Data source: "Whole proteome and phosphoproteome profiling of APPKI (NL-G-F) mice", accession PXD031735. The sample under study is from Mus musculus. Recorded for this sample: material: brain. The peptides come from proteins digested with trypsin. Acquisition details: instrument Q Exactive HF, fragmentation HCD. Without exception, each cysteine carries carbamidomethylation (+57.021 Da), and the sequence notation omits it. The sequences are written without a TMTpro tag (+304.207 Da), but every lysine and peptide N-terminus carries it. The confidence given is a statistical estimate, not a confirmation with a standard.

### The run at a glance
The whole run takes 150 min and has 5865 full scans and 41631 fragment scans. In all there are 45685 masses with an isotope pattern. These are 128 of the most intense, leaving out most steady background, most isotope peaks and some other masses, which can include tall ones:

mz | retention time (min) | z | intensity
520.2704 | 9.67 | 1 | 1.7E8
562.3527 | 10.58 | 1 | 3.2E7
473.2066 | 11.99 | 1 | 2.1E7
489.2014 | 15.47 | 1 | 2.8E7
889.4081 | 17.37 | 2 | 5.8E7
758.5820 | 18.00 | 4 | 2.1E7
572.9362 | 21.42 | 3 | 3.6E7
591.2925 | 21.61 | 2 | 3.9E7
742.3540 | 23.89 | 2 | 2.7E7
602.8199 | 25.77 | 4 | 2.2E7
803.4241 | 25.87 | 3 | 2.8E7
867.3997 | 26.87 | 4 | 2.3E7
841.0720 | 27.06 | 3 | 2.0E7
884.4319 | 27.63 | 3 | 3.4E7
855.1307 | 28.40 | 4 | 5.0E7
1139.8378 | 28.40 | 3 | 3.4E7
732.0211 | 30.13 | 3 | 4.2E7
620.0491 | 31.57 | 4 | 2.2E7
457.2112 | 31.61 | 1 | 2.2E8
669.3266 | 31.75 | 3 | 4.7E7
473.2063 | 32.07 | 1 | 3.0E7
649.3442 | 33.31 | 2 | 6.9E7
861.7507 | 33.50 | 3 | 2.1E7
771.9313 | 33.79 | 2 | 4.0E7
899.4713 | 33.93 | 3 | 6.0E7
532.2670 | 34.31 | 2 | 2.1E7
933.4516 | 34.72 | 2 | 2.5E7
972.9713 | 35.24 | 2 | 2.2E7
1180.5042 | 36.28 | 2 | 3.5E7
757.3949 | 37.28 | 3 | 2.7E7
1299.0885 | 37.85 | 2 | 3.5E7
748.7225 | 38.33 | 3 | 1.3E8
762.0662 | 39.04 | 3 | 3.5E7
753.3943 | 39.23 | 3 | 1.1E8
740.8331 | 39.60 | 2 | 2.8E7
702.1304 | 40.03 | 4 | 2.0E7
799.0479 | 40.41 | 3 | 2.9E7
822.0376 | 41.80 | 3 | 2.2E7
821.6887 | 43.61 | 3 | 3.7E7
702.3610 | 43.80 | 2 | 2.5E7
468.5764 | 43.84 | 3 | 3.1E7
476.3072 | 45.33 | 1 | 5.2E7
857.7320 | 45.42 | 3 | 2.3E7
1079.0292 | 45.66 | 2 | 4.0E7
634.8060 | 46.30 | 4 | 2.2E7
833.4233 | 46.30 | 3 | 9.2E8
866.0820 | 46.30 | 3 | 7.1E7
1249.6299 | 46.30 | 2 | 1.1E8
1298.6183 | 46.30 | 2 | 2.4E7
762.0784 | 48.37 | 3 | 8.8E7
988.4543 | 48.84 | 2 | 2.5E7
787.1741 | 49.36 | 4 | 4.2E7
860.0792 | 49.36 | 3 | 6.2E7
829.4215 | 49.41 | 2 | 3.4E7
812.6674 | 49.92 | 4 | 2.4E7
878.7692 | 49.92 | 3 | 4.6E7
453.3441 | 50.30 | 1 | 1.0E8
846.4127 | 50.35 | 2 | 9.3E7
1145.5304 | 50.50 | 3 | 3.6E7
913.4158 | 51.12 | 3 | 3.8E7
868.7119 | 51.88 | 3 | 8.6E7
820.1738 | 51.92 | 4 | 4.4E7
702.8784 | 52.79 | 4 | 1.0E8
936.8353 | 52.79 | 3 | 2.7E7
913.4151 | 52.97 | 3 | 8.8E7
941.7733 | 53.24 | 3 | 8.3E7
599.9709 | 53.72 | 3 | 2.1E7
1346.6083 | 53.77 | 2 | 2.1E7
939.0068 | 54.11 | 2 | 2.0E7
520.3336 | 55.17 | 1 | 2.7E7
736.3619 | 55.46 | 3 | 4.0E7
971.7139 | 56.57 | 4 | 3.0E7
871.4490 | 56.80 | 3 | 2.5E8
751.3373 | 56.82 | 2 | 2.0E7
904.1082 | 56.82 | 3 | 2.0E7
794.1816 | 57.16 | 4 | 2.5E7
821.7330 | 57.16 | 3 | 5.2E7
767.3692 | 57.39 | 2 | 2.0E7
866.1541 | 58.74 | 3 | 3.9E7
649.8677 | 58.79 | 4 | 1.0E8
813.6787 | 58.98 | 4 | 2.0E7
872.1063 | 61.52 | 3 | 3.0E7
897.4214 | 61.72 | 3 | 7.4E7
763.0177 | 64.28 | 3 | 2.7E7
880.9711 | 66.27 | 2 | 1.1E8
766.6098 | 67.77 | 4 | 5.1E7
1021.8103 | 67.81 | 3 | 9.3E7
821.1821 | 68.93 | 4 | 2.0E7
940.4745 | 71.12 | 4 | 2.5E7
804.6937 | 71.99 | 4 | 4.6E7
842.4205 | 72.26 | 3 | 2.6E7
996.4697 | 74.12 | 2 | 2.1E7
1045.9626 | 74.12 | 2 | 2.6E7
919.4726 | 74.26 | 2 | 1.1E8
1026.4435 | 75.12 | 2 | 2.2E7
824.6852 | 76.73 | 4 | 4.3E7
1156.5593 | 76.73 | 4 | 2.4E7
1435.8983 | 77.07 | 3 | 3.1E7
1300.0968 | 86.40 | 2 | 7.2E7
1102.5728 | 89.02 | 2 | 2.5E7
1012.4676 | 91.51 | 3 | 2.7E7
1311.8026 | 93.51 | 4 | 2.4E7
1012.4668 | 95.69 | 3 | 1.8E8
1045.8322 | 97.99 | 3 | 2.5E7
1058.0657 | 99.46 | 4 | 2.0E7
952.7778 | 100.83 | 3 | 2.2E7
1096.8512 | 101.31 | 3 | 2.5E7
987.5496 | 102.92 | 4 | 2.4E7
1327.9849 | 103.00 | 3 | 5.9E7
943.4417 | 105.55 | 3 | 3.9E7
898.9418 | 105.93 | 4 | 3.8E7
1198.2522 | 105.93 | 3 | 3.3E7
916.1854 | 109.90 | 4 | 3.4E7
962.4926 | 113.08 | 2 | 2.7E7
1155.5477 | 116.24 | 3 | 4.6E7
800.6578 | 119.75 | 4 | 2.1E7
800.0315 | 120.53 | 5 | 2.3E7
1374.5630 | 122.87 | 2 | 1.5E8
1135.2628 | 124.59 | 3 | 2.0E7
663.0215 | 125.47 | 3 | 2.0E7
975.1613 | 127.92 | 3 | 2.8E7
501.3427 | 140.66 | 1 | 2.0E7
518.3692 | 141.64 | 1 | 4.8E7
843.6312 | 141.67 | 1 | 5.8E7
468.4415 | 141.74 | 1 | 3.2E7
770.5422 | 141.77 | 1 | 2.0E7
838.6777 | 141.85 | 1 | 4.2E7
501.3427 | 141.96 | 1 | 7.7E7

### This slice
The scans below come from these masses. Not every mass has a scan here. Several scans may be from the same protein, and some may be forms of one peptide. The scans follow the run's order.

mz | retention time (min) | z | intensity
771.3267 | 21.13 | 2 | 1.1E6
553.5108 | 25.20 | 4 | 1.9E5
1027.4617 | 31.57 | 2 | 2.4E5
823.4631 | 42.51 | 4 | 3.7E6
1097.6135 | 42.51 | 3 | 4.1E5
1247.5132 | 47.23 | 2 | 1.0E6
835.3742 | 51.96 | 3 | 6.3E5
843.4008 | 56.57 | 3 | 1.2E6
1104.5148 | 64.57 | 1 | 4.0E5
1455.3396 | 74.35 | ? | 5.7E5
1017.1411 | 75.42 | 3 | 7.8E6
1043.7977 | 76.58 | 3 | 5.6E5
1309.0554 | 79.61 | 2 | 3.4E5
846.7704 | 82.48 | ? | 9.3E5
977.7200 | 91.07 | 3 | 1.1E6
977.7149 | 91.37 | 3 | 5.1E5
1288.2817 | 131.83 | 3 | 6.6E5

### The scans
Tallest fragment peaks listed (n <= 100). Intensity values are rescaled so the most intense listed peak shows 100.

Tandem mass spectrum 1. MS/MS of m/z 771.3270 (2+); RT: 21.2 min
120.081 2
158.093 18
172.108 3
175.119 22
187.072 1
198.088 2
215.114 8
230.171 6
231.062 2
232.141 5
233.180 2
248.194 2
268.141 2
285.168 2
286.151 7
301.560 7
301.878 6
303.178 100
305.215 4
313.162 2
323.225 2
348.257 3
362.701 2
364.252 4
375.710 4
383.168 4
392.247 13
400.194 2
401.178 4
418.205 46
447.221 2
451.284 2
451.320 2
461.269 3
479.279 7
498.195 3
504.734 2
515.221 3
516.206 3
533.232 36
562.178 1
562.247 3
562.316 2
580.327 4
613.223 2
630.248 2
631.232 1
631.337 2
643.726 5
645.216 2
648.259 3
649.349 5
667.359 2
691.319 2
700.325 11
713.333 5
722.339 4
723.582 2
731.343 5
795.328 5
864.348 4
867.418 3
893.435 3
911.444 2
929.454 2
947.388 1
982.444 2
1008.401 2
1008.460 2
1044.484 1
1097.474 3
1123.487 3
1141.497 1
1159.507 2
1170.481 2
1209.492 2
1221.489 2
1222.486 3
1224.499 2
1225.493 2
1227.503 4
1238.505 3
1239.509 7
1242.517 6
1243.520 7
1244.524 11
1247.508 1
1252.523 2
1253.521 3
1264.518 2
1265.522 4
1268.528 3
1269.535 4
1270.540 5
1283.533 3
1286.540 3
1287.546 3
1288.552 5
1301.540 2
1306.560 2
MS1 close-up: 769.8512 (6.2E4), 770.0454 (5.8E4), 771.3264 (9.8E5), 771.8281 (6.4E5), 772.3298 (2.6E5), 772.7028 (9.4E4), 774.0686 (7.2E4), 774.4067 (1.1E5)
Candidates, best first:
* SSTS[+79.9663]FDDDAGR (0.98)
Fragment ions:
- 175.119: y1
- 232.141: y2
- 303.178: y3
- 418.205: y4
- 533.232: y5
- 648.259: y6
- 795.328: y7
- 392.247: b1
- 479.279: b2
- 580.327: b3
- 158.093: y1-NH3
- 215.114: y2-NH3
- 285.168: y3-H2O
- 286.151: y3-NH3
- 400.194: y4-H2O
- 401.178: y4-NH3
- 515.221: y5-H2O
- 516.206: y5-NH3
- 630.248: y6-H2O
- 631.232: y6-NH3
- 864.348: y8-H3PO4
- 461.269: b2-H2O
- 562.316: b3-H2O
- 649.349: b4-H3PO4
- 911.444: b6-H3PO4
- 1141.497: b8-H3PO4
- 364.252: a1
- 451.284: a2
- 722.339: prec-H3PO4(2+)
- 187.072: internal DA
- 231.062: internal DD
- 120.081: imm. F
- 305.215: intact tag

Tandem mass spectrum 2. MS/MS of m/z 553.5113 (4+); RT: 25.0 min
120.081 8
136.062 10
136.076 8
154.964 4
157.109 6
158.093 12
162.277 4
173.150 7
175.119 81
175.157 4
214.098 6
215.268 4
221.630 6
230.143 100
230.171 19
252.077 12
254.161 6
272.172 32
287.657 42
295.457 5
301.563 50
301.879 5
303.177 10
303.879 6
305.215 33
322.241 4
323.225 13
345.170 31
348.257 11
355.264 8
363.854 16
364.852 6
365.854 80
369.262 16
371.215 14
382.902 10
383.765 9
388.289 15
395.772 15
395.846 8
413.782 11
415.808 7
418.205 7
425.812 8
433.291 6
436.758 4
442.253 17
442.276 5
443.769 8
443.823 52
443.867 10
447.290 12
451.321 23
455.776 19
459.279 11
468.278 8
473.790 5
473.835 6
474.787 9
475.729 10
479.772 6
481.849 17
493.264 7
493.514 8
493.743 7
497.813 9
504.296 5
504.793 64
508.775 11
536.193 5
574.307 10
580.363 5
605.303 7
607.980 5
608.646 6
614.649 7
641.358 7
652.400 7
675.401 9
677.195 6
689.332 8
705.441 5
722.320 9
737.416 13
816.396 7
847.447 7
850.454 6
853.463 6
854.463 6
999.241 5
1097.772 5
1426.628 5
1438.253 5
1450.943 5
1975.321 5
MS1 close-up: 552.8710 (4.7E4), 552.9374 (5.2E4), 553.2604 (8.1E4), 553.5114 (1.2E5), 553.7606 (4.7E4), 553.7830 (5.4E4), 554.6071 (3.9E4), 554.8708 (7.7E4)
Candidates, best first:
* KSS[+79.9663]TS[+79.9663]FDDDAGRR via the M+1 peak (0.30)
* KS[+79.9663]STS[+79.9663]FDDDAGRR via the M+1 peak (0.25)
* KSS[+79.9663]T[+79.9663]SFDDDAGRR via the M+1 peak (0.05)
* KS[+79.9663]ST[+79.9663]SFDDDAGRR via the M+1 peak (0.05)
The site of the modification is ambiguous.
Fragment ions, assuming the first:
- 175.119: y1
- 459.279: y4
- 230.143: y4(2+)
- 574.307: y5
- 287.657: y5(2+)
- 689.332: y6
- 345.170: y6(2+)
- 369.262: b1(2+)
- 157.109: y1-H2O
- 158.093: y1-NH3
- 371.215: y3-NH3
- 442.253: y4-NH3
- 221.630: y4-NH3(2+)
- 447.290: b3-H3PO4(2+)
- 497.813: b4-H3PO4(2+)
- 120.081: imm. F
- 305.215: intact tag

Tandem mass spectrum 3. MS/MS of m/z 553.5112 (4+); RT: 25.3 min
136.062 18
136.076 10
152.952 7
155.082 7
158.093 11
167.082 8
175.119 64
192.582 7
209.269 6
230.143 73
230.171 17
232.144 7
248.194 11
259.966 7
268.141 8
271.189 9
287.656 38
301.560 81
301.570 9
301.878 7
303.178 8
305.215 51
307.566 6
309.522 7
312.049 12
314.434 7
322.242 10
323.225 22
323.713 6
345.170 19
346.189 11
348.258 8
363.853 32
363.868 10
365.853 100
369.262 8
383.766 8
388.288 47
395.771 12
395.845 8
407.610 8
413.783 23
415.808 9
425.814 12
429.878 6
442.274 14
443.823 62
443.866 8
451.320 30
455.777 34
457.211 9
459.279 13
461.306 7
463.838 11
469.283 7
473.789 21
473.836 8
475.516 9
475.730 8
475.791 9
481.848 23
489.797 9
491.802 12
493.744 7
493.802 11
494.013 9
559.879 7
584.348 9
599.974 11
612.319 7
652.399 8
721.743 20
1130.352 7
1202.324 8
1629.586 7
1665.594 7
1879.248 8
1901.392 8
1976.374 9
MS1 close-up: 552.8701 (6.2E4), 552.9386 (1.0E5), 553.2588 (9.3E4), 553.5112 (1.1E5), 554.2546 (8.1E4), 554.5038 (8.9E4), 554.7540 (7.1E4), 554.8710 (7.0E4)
Candidates, best first:
* KS[+79.9663]S[+79.9663]TSFDDDAGRR via the M+1 peak (0.15)
* KS[+79.9663]STS[+79.9663]FDDDAGRR via the M+1 peak (0.15)
* KSS[+79.9663]TS[+79.9663]FDDDAGRR via the M+1 peak (0.10)
* KSS[+79.9663]T[+79.9663]SFDDDAGRR via the M+1 peak (0.10)
The site of the modification is ambiguous.
Fragment ions, assuming the first:
- 175.119: y1
- 459.279: y4
- 230.143: y4(2+)
- 287.656: y5(2+)
- 345.170: y6(2+)
- 369.262: b1(2+)
- 158.093: y1-NH3
- 305.215: intact tag

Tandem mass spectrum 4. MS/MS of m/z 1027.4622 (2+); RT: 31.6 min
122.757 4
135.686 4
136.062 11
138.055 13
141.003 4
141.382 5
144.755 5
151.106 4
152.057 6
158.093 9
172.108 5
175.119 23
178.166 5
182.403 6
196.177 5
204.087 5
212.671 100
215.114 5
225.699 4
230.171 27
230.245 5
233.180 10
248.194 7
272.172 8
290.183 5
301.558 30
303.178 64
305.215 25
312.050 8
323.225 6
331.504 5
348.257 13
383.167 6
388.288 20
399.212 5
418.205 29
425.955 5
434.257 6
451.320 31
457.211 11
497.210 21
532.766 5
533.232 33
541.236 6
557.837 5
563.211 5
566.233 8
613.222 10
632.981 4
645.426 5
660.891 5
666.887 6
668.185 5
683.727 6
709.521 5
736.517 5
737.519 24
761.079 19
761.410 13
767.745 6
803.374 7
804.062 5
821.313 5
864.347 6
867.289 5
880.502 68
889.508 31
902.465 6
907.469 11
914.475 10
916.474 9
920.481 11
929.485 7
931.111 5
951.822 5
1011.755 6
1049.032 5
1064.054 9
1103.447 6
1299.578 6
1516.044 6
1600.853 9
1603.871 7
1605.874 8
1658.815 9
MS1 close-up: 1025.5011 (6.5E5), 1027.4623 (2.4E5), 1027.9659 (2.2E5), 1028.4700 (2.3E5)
Candidates, best first:
* KSS[+79.9663]TS[+79.9663]FDDDAGR (0.30)
* KSST[+79.9663]S[+79.9663]FDDDAGR (0.30)
* KS[+79.9663]STS[+79.9663]FDDDAGR (0.25)
The site of the modification is ambiguous.
Fragment ions, assuming the first:
- 175.119: y1
- 303.178: y3
- 418.205: y4
- 533.232: y5
- 737.519: b1
- 158.093: y1-NH3
- 215.114: y2-NH3
- 864.347: y8-H3PO4
- 709.521: a1
- 305.215: intact tag

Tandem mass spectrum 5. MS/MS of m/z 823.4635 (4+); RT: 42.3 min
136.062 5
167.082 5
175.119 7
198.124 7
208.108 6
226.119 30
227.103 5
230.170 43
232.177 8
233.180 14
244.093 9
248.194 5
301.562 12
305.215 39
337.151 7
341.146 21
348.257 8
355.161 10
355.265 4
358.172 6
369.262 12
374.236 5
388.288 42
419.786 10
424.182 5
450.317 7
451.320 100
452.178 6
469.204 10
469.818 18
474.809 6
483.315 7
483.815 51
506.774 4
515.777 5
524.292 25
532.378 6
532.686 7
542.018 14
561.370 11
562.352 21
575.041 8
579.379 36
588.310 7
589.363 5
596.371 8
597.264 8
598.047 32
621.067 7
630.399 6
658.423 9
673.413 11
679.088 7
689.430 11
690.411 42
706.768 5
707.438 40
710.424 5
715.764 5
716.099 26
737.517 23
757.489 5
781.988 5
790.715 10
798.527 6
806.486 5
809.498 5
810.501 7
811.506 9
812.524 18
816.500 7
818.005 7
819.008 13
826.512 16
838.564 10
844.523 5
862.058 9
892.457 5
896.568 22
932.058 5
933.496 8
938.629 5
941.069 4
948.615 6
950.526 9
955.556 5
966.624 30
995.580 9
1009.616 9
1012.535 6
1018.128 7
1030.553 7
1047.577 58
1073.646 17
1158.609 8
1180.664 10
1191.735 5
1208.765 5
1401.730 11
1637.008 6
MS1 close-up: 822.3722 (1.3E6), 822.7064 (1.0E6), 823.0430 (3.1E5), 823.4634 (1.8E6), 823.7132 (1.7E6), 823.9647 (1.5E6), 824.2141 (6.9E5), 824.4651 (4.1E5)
Candidates, best first:
* KTQPQKVS[+79.9663]PEQPQDQQK (0.99)
Fragment ions:
- 451.320: y1
- 579.379: y2
- 707.438: y3
- 950.526: y5
- 1047.577: y6
- 524.292: y6(2+)
- 1401.730: y9
- 737.517: b1
- 369.262: b1(2+)
- 838.564: b2
- 419.786: b2(2+)
- 966.624: b3
- 483.815: b3(2+)
- 1191.735: b5
- 596.371: b5(2+)
- 812.524: b6(2+)
- 542.018: b6(3+)
- 862.058: b7(2+)
- 575.041: b7(3+)
- 561.370: y2-H2O
- 562.352: y2-NH3
- 689.430: y3-H2O
- 690.411: y3-NH3
- 933.496: y5-NH3
- 1030.553: y6-NH3
- 515.777: y6-NH3(2+)
- 1158.609: y7-NH3
- 948.615: b3-H2O
- 474.809: b3-H2O(2+)
- 896.568: b8-H3PO4(2+)
- 1009.616: b10-H3PO4(2+)
- 1073.646: b11-H3PO4(2+)
- 938.629: a3
- 198.124: internal QP-CO
- 226.119: internal QP
- 227.103: internal PE
- 244.093: internal QD
- 337.151: internal PEQ-H2O
- 341.146: internal PQD
- 355.161: internal PEQ
- 469.204: internal QPQD
- 532.378: internal KV
- 597.264: internal PQDQQ
- 658.423: internal PQK
- 757.489: internal PQKV
- 305.215: intact tag

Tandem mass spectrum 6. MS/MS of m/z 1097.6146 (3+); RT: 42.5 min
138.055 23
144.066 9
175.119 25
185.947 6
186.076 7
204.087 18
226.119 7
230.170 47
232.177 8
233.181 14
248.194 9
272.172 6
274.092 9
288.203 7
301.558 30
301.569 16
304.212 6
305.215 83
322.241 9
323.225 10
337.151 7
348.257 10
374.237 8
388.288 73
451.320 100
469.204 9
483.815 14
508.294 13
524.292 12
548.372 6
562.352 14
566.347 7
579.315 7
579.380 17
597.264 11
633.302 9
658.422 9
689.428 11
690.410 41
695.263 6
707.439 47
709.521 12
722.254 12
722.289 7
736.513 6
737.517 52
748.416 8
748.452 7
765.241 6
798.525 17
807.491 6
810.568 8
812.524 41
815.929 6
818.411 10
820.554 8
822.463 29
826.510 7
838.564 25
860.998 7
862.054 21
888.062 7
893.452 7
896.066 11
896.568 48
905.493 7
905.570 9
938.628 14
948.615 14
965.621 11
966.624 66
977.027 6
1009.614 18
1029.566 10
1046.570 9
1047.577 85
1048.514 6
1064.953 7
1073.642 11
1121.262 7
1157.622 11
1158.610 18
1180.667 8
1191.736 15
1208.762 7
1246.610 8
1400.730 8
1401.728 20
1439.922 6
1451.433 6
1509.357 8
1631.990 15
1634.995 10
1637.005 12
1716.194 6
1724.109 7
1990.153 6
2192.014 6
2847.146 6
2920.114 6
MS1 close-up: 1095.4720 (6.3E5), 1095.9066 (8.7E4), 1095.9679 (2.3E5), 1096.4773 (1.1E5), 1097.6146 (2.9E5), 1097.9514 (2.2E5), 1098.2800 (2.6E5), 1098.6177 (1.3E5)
The same neutral mass as scan 5, at another charge and at about the same time. Shared peaks include that scan's b6(2+), b7(2+), y1, y2, y3, y6, y6(2+) and y9.
Candidates, best first:
* KTQPQKVS[+79.9663]PEQPQDQQK (0.99)
Fragment ions:
- 451.320: y1
- 579.380: y2
- 707.439: y3
- 822.463: y4
- 1047.577: y6
- 524.292: y6(2+)
- 1401.728: y9
- 737.517: b1
- 838.564: b2
- 966.624: b3
- 483.815: b3(2+)
- 1191.736: b5
- 812.524: b6(2+)
- 862.054: b7(2+)
- 562.352: y2-NH3
- 689.428: y3-H2O
- 690.410: y3-NH3
- 1029.566: y6-H2O
- 1157.622: y7-H2O
- 1158.610: y7-NH3
- 579.315: y7-H2O(2+)
- 820.554: b2-H2O
- 948.615: b3-H2O
- 896.568: b8-H3PO4(2+)
- 1009.614: b10-H3PO4(2+)
- 1073.642: b11-H3PO4(2+)
- 709.521: a1
- 810.568: a2
- 938.628: a3
- 1064.953: prec-H3PO4(3+)
- 226.119: internal QP
- 469.204: internal QPQD
- 597.264: internal PQDQQ
- 658.422: internal PQK
- 305.215: intact tag

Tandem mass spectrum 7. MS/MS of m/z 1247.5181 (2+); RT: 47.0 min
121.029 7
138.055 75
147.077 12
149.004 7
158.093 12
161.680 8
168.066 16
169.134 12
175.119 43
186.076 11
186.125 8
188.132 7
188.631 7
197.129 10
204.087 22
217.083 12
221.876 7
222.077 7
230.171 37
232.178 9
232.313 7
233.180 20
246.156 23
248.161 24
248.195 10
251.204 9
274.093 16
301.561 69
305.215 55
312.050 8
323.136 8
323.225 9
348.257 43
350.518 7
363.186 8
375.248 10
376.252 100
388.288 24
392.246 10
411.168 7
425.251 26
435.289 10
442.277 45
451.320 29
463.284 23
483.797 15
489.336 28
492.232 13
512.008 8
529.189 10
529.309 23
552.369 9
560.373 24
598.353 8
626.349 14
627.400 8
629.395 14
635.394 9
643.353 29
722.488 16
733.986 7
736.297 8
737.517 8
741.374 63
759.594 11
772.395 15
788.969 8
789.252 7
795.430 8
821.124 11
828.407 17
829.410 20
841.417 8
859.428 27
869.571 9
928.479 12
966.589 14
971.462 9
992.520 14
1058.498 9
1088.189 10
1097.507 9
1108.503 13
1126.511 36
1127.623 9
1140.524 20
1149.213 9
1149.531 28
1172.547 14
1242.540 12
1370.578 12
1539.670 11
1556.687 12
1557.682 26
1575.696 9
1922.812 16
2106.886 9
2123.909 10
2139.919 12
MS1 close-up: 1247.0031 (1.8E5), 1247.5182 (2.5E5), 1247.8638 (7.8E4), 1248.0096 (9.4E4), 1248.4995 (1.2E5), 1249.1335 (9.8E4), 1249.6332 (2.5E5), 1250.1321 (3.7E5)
Candidates, best first:
* ASYDSVEDS[+79.9663]S[+79.9663]ESENSPVAR via the M+1 peak (0.60)
* ASYDSVEDS[+79.9663]SES[+79.9663]ENSPVAR via the M+1 peak (0.15)
* ASYDSVEDSS[+79.9663]ES[+79.9663]ENSPVAR via the M+1 peak (0.05)
The site of the modification is ambiguous.
Fragment ions, assuming the first:
- 175.119: y1
- 246.156: y2
- 442.277: y4
- 529.309: y5
- 643.353: y6
- 772.395: y7
- 859.428: y8
- 376.252: b1
- 463.284: b2
- 626.349: b3
- 741.374: b4
- 828.407: b5
- 158.093: y1-NH3
- 425.251: y4-NH3
- 841.417: y8-H2O
- 348.257: a1
- 435.289: a2
- 598.353: a3
- 305.215: intact tag
- 829.410: b5 M+1

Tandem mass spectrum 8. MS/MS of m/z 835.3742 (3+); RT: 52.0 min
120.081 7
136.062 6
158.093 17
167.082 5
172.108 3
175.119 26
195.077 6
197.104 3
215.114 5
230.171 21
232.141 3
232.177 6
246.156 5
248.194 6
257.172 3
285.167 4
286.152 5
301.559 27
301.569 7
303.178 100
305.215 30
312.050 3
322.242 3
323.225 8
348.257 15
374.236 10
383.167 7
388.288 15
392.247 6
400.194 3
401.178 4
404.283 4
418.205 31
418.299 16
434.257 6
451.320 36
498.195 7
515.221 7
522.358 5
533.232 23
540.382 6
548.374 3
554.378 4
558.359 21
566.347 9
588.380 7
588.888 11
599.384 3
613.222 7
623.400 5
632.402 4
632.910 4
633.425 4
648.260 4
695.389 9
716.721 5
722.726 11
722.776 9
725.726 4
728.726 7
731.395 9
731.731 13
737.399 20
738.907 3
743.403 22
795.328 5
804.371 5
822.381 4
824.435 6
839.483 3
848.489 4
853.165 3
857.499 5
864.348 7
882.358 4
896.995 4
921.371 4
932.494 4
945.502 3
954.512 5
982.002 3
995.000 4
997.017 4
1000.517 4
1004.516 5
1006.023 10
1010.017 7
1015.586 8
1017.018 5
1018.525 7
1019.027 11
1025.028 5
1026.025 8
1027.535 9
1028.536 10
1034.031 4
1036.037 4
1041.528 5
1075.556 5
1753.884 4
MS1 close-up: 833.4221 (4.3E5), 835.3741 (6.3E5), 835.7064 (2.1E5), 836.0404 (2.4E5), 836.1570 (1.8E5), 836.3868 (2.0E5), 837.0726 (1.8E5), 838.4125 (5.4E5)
Relative to scan 1, this peptide measures about 962.46 Da heavier. Shared peaks include that scan's y1, y2, y3, y4, y5, y6 and y7.
Candidates, best first:
* LTRKS[+79.9663]ST[+79.9663]S[+79.9663]FDDDAGR (0.60)
* LTRKS[+79.9663]S[+79.9663]T[+79.9663]SFDDDAGR (0.10)
* LTRKS[+79.9663]S[+79.9663]TS[+79.9663]FDDDAGR (0.10)
* LTRKSS[+79.9663]T[+79.9663]S[+79.9663]FDDDAGR (0.05)
The site of the modification is ambiguous.
Fragment ions, assuming the first:
- 175.119: y1
- 232.141: y2
- 303.178: y3
- 418.205: y4
- 533.232: y5
- 648.260: y6
- 795.328: y7
- 418.299: b1
- 554.378: b4(2+)
- 158.093: y1-NH3
- 215.114: y2-NH3
- 285.167: y3-H2O
- 286.152: y3-NH3
- 400.194: y4-H2O
- 401.178: y4-NH3
- 515.221: y5-H2O
- 864.348: y8-H3PO4
- 588.888: b5-H3PO4(2+)
- 632.402: b6-H3PO4(2+)
- 120.081: imm. F
- 305.215: intact tag
- 632.910: b6-H3PO4(2+) M+1

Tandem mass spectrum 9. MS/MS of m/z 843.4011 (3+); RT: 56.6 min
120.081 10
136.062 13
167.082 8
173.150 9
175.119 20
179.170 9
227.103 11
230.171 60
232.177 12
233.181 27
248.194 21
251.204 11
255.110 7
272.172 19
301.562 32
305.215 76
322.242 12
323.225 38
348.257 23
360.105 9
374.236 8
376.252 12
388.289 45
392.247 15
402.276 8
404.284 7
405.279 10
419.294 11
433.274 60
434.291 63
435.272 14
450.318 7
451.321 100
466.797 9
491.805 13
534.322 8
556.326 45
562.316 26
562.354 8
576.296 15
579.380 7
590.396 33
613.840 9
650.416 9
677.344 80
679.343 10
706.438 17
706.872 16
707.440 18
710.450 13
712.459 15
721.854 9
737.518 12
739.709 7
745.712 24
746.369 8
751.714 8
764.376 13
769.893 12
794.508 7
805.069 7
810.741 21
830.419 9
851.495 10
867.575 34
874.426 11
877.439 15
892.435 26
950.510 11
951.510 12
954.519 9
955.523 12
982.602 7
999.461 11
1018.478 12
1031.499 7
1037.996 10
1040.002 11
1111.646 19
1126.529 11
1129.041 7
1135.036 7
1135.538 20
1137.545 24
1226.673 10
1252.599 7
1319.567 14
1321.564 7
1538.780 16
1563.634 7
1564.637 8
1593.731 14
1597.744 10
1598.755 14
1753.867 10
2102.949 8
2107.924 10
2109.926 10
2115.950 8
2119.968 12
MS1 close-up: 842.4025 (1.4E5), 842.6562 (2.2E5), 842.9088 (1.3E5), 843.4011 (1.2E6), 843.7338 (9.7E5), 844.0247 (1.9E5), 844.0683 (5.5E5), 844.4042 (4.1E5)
Candidates, best first:
* QEDSQGS[+79.9663]GEDEDFIRK (0.99)
Fragment ions:
- 451.321: y1
- 867.575: y4
- 434.291: y4(2+)
- 982.602: y5
- 491.805: y5(2+)
- 1111.646: y6
- 556.326: y6(2+)
- 1226.673: y7
- 613.840: y7(2+)
- 706.872: y9(2+)
- 433.274: b1
- 562.316: b2
- 677.344: b3
- 764.376: b4
- 892.435: b5
- 590.396: y2-NH3
- 1538.780: y11-H3PO4
- 769.893: y11-H3PO4(2+)
- 1753.867: y13-H3PO4
- 877.439: y13-H3PO4(2+)
- 746.369: b4-H2O
- 874.426: b5-H2O
- 1018.478: b7-H3PO4
- 1319.567: b10-H3PO4
- 1563.634: b12-H3PO4
- 405.279: a1
- 534.322: a2
- 810.741: prec-H3PO4(3+)
- 360.105: internal DED
- 120.081: imm. F
- 305.215: intact tag
- 1564.637: b12-H3PO4 M+1

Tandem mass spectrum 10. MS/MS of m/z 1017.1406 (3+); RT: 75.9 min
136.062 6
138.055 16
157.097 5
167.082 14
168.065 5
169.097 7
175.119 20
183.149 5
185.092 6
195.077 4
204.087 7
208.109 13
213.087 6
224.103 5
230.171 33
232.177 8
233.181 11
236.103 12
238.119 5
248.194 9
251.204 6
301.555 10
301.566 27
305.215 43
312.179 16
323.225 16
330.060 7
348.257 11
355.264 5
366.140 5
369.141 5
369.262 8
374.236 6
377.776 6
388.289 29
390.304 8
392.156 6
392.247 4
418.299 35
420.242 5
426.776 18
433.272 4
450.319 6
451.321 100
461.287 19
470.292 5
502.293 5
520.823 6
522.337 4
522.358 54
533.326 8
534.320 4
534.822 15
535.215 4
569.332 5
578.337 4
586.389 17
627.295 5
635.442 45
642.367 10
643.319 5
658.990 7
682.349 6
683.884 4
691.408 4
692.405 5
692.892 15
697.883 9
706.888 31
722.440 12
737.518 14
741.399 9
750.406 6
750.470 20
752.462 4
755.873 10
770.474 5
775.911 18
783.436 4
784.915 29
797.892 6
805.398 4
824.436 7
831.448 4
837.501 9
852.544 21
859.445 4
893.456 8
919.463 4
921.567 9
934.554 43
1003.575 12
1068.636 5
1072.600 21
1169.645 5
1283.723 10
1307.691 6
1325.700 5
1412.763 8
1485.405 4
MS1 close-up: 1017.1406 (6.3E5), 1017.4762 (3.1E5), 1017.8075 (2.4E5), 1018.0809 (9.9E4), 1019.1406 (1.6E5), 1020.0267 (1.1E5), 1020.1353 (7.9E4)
Candidates, best first:
* KDS[+79.9663]FSQESS[+79.9663]PSS[+79.9663]PSDLAK (0.70)
* KDS[+79.9663]FSQESSPS[+79.9663]S[+79.9663]PSDLAK (0.20)
The site of the modification is ambiguous.
Fragment ions, assuming the first:
- 451.321: y1
- 522.358: y2
- 635.442: y3
- 750.470: y4
- 837.501: y5
- 934.554: y6
- 643.319: y9(2+)
- 737.518: b1
- 369.262: b1(2+)
- 852.544: b2
- 426.776: b2(2+)
- 755.873: b7(2+)
- 1003.575: y7-H3PO4
- 502.293: y7-H3PO4(2+)
- 921.567: b3-H3PO4
- 461.287: b3-H3PO4(2+)
- 1068.636: b4-H3PO4
- 534.822: b4-H3PO4(2+)
- 578.337: b5-H3PO4(2+)
- 1283.723: b6-H3PO4
- 642.367: b6-H3PO4(2+)
- 682.349: b6-H2O(2+)
- 1412.763: b7-H3PO4
- 706.888: b7-H3PO4(2+)
- 750.406: b8-H3PO4(2+)
- 157.097: internal PS-CO
- 167.082: internal PS-H2O
- 185.092: internal PS
- 305.215: intact tag

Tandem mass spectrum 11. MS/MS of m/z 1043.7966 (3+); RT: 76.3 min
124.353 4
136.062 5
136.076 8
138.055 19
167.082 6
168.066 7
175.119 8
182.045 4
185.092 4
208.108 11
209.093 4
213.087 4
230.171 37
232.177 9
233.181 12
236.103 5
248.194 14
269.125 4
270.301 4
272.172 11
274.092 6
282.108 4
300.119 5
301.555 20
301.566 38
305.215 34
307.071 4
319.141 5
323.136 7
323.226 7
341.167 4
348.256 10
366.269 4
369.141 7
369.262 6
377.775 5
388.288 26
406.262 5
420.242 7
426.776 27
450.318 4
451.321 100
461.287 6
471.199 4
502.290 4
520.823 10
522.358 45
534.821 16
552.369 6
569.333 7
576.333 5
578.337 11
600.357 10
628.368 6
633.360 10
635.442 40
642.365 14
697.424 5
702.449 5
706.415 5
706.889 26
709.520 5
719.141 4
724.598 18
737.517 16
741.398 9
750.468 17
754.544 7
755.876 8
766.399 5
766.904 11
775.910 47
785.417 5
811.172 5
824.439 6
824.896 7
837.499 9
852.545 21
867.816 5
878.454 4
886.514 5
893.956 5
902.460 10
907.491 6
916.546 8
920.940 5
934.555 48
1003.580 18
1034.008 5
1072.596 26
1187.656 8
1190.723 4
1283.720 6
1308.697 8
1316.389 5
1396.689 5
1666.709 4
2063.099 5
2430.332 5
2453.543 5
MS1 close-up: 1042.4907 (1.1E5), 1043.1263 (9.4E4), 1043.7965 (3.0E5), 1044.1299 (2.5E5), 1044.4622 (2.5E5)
Candidates, best first:
* KDS[+79.9663]FSQES[+79.9663]S[+79.9663]PSS[+79.9663]PSDLAK (0.75)
* KDS[+79.9663]FSQESS[+79.9663]PS[+79.9663]S[+79.9663]PSDLAK (0.15)
The site of the modification is ambiguous.
Fragment ions, assuming the first:
- 451.321: y1
- 522.358: y2
- 635.442: y3
- 750.468: y4
- 837.499: y5
- 934.555: y6
- 737.517: b1
- 369.262: b1(2+)
- 852.545: b2
- 426.776: b2(2+)
- 755.876: b7(2+)
- 916.546: y6-H2O
- 1003.580: y7-H3PO4
- 502.290: y7-H3PO4(2+)
- 1187.656: y9-H3PO4
- 461.287: b3-H3PO4(2+)
- 534.821: b4-H3PO4(2+)
- 578.337: b5-H3PO4(2+)
- 1283.720: b6-H3PO4
- 642.365: b6-H3PO4(2+)
- 706.889: b7-H3PO4(2+)
- 709.520: a1
- 167.082: internal PS-H2O
- 185.092: internal PS
- 282.108: internal PSD-H2O
- 300.119: internal PSD
- 305.215: intact tag

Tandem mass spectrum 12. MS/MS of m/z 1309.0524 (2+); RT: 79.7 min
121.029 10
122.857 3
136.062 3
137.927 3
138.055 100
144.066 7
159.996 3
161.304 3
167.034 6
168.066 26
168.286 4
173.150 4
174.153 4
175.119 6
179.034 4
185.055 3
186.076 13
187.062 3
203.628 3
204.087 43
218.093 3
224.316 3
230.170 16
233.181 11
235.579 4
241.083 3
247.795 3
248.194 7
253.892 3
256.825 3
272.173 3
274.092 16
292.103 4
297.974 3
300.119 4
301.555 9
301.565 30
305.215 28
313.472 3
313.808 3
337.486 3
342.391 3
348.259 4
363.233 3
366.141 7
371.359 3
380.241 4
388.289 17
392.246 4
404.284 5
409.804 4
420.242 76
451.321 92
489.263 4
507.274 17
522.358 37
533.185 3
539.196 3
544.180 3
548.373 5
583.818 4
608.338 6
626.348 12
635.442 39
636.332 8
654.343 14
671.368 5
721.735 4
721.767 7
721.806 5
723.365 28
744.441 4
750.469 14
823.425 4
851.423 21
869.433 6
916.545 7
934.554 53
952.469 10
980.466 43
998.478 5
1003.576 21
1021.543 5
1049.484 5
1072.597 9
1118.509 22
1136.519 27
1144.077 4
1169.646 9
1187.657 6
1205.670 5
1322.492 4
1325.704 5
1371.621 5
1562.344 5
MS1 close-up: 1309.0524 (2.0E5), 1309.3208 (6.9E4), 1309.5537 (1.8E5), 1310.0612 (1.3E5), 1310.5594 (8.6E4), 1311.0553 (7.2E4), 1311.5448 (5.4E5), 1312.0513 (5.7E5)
Candidates, best first:
* DSFSQES[+79.9663]S[+79.9663]PSS[+79.9663]PSDLAK (0.90)
Fragment ions:
- 451.321: y1
- 522.358: y2
- 635.442: y3
- 750.469: y4
- 934.554: y6
- 420.242: b1
- 507.274: b2
- 654.343: b3
- 869.433: b5
- 998.478: b6
- 916.545: y6-H2O
- 1003.576: y7-H3PO4
- 1187.657: y9-H3PO4
- 489.263: b2-H2O
- 636.332: b3-H2O
- 723.365: b4-H2O
- 851.423: b5-H2O
- 980.466: b6-H2O
- 392.246: a1
- 626.348: a3
- 300.119: internal PSD
- 305.215: intact tag

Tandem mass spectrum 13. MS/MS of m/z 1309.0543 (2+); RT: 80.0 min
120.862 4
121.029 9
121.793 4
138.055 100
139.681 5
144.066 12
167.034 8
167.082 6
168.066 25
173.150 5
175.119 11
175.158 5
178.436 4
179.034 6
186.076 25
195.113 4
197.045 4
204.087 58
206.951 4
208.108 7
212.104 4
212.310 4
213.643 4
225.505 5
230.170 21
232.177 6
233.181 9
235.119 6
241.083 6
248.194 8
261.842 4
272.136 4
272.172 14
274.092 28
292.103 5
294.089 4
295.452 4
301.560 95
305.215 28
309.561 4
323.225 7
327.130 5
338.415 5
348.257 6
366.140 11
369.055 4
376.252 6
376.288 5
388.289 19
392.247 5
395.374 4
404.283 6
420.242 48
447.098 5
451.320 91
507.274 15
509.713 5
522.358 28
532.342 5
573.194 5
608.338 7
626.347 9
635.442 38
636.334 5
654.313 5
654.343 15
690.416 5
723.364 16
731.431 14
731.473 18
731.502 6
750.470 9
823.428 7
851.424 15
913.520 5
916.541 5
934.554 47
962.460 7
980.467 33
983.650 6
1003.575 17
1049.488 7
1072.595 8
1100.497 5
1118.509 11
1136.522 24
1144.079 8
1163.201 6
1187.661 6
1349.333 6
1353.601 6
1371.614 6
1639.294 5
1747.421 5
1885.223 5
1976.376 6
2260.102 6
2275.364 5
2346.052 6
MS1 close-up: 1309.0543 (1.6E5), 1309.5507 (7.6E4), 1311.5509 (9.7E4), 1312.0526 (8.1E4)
The same precursor as scan 12 and at about the same time. A modification may sit on another residue here, which would move the fragments between the two sites. The peaks in common include scan 12's b1, b2, b3, y1, y2, y3, y4 and y6.
Candidates, best first:
* DSFS[+79.9663]QESS[+79.9663]PSS[+79.9663]PSDLAK (0.70)
* DSFS[+79.9663]QES[+79.9663]SPSS[+79.9663]PSDLAK (0.20)
The site of the modification is ambiguous.
Fragment ions, assuming the first:
- 451.320: y1
- 522.358: y2
- 635.442: y3
- 750.470: y4
- 934.554: y6
- 420.242: b1
- 507.274: b2
- 654.343: b3
- 916.541: y6-H2O
- 1003.575: y7-H3PO4
- 1187.661: y9-H3PO4
- 636.334: b3-H2O
- 723.364: b4-H3PO4
- 851.424: b5-H3PO4
- 980.467: b6-H3PO4
- 392.247: a1
- 626.347: a3
- 305.215: intact tag

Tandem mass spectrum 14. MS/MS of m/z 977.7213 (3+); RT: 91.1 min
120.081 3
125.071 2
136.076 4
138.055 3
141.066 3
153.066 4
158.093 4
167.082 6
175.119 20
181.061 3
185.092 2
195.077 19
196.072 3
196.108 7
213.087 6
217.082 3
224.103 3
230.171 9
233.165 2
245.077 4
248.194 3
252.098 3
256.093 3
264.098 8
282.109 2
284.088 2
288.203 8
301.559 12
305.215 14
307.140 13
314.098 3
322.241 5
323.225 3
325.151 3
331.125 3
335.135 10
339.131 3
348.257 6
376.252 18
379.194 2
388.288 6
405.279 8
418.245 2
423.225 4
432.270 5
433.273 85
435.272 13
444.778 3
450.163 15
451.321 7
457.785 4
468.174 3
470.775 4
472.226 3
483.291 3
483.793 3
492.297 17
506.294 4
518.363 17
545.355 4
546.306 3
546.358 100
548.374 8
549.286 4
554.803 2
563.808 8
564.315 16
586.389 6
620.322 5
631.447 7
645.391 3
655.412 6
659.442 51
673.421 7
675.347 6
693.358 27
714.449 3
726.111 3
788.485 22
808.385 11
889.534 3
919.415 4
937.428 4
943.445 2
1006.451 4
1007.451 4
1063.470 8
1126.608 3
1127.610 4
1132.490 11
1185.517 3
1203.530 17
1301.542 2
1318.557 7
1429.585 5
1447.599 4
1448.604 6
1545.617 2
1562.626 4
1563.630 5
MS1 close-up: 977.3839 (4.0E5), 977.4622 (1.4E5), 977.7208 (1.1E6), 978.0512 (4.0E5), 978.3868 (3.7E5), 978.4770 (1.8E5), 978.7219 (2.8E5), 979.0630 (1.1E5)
Candidates, best first:
* QIIEM[+15.9949]S[+79.9663]ADEDAS[+79.9663]GS[+79.9663]EDEEFIR (0.75)
Fragment ions:
- 175.119: y1
- 288.203: y2
- 435.272: y3
- 564.315: y4
- 693.358: y5
- 808.385: y6
- 937.428: y7
- 433.273: b1
- 546.358: b2
- 659.442: b3
- 788.485: b4
- 158.093: y1-NH3
- 418.245: y3-NH3
- 546.306: y4-H2O
- 675.347: y5-H2O
- 919.415: y7-H2O
- 1006.451: y8-H3PO4
- 1063.470: y9-H3PO4
- 405.279: a1
- 518.363: a2
- 631.447: a3
- 217.082: internal DE-CO
- 245.077: internal DE
- 120.081: imm. F
- 305.215: intact tag
- 1007.451: y8-H3PO4 M+1

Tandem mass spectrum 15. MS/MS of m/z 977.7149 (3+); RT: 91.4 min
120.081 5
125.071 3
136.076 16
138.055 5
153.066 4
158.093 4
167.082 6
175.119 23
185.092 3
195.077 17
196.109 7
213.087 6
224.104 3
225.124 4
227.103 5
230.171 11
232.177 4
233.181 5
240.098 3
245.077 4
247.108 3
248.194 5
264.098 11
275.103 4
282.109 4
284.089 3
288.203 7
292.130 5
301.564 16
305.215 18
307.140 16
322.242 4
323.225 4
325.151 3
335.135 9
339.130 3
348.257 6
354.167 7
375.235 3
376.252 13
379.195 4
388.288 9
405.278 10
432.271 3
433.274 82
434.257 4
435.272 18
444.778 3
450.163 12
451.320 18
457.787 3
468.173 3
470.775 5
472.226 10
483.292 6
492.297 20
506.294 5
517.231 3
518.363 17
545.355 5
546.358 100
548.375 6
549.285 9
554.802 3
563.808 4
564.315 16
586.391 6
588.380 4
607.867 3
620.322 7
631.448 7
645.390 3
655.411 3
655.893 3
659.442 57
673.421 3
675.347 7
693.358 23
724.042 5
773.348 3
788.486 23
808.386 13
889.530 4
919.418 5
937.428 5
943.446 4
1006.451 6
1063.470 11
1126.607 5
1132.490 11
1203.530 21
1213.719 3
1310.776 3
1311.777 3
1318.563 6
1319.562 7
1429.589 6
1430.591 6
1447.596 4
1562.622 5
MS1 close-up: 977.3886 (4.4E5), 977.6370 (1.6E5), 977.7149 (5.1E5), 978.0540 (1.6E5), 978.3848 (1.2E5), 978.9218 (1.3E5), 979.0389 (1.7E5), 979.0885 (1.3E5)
Candidates, best first:
* QIIEM[+15.9949]S[+79.9663]ADEDAS[+79.9663]GS[+79.9663]EDEEFIR (0.85)
Fragment ions:
- 175.119: y1
- 288.203: y2
- 435.272: y3
- 564.315: y4
- 693.358: y5
- 808.386: y6
- 937.428: y7
- 433.274: b1
- 546.358: b2
- 659.442: b3
- 788.486: b4
- 158.093: y1-NH3
- 675.347: y5-H2O
- 919.418: y7-H2O
- 1006.451: y8-H3PO4
- 1063.470: y9-H3PO4
- 405.278: a1
- 518.363: a2
- 631.448: a3
- 245.077: internal DE
- 120.081: imm. F
- 305.215: intact tag

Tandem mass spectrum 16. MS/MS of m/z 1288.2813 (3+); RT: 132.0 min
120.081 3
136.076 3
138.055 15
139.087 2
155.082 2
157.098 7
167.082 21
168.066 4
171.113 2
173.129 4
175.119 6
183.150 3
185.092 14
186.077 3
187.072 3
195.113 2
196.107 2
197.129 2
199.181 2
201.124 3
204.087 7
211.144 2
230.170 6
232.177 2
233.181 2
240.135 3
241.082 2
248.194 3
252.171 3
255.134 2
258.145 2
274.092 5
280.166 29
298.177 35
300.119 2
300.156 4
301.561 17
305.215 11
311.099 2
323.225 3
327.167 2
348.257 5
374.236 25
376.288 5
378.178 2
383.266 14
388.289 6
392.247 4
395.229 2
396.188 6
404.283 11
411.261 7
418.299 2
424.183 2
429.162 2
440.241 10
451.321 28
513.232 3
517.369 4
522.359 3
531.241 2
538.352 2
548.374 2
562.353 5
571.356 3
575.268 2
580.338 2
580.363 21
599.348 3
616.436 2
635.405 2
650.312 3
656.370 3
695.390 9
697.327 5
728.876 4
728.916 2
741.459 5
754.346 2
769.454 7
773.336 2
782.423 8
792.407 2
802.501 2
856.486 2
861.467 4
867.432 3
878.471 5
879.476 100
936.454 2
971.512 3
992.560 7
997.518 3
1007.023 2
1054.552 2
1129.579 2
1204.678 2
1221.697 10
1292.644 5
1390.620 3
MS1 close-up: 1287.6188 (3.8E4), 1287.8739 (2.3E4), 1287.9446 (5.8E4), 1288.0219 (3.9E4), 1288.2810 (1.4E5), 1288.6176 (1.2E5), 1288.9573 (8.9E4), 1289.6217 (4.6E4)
Candidates, best first:
* S[+79.9663]PQGLSDTGYSSDGISGSLGEIPS[+79.9663]LIPSDEK via the M+1 peak (0.25)
* S[+79.9663]PQGLSDTGYSSDGISGS[+79.9663]LGEIPSLIPSDEK via the M+1 peak (0.20)
* S[+79.9663]PQGLSDTGYSSDGIS[+79.9663]GSLGEIPSLIPSDEK via the M+1 peak (0.20)
* S[+79.9663]PQGLSDTGYSS[+79.9663]DGISGSLGEIPSLIPSDEK via the M+1 peak (0.15)
The site of the modification is ambiguous.
Fragment ions, assuming the first:
- 451.321: y1
- 580.363: y2
- 695.390: y3
- 782.423: y4
- 879.476: y5
- 440.241: y5(2+)
- 992.560: y6
- 697.327: b3
- 754.346: b4
- 867.432: b5
- 1390.620: b10
- 562.353: y2-H2O
- 861.467: y5-H2O
- 1054.552: y17-H2O(2+)
- 599.348: b3-H3PO4
- 656.370: b4-H3PO4
- 769.454: b5-H3PO4
- 856.486: b6-H3PO4
- 936.454: b6-H2O
- 971.512: b7-H3PO4
- 1129.579: b9-H3PO4
- 1292.644: b10-H3PO4
- 240.135: internal GLS-H2O
- 258.145: internal GLS
- 280.166: internal IPS-H2O
- 298.177: internal IPS
- 300.119: internal PSD
- 300.156: internal LGE
- 411.261: internal LIPS
- 429.162: internal PSDE
- 136.076: imm. Y
- 305.215: intact tag

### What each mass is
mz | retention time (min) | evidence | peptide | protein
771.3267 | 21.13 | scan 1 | SSTS[+79.9663]FDDDAGR | Pclo
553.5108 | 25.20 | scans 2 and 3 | KSS[+79.9663]TS[+79.9663]FDDDAGRR via the M+1 peak (only a guess) | Pclo, if the peptide is right
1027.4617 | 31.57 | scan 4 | KSS[+79.9663]TS[+79.9663]FDDDAGR (site uncertain) | Pclo
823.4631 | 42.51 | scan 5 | KTQPQKVS[+79.9663]PEQPQDQQK | Pclo
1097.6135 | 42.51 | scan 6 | KTQPQKVS[+79.9663]PEQPQDQQK | Pclo
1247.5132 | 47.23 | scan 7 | ASYDSVEDS[+79.9663]S[+79.9663]ESENSPVAR via the M+1 peak (site uncertain) | Pclo
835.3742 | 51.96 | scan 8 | LTRKS[+79.9663]ST[+79.9663]S[+79.9663]FDDDAGR (site uncertain) | Pclo
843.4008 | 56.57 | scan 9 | QEDSQGS[+79.9663]GEDEDFIRK | Pclo
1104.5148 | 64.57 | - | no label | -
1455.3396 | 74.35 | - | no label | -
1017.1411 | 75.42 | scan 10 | KDS[+79.9663]FSQESS[+79.9663]PSS[+79.9663]PSDLAK (site uncertain) | Pclo
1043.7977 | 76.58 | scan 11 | KDS[+79.9663]FSQES[+79.9663]S[+79.9663]PSS[+79.9663]PSDLAK (site uncertain) | Pclo
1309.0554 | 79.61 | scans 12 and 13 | DSFSQES[+79.9663]S[+79.9663]PSS[+79.9663]PSDLAK | Pclo
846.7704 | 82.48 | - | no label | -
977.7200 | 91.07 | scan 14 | QIIEM[+15.9949]S[+79.9663]ADEDAS[+79.9663]GS[+79.9663]EDEEFIR (uncertain) | Pclo, if the peptide is right
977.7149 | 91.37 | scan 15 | QIIEM[+15.9949]S[+79.9663]ADEDAS[+79.9663]GS[+79.9663]EDEEFIR | Pclo
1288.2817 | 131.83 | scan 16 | S[+79.9663]PQGLSDTGYSSDGISGSLGEIPS[+79.9663]LIPSDEK via the M+1 peak (only a guess) | Pclo, if the peptide is right

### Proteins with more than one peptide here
- Scans 1, 4, 5, 6, 7, 8, 9, 10, 11, 12, 13 and 15: 9 peptides of Protein piccolo (Pclo, Q9QYX7). These scans cover residues 1330-1347, 1371-1387, 1443-1461, 1478-1514 and 1546-1560 of its 5068 residues. Scans 2, 3, 14 and 16 may belong here too.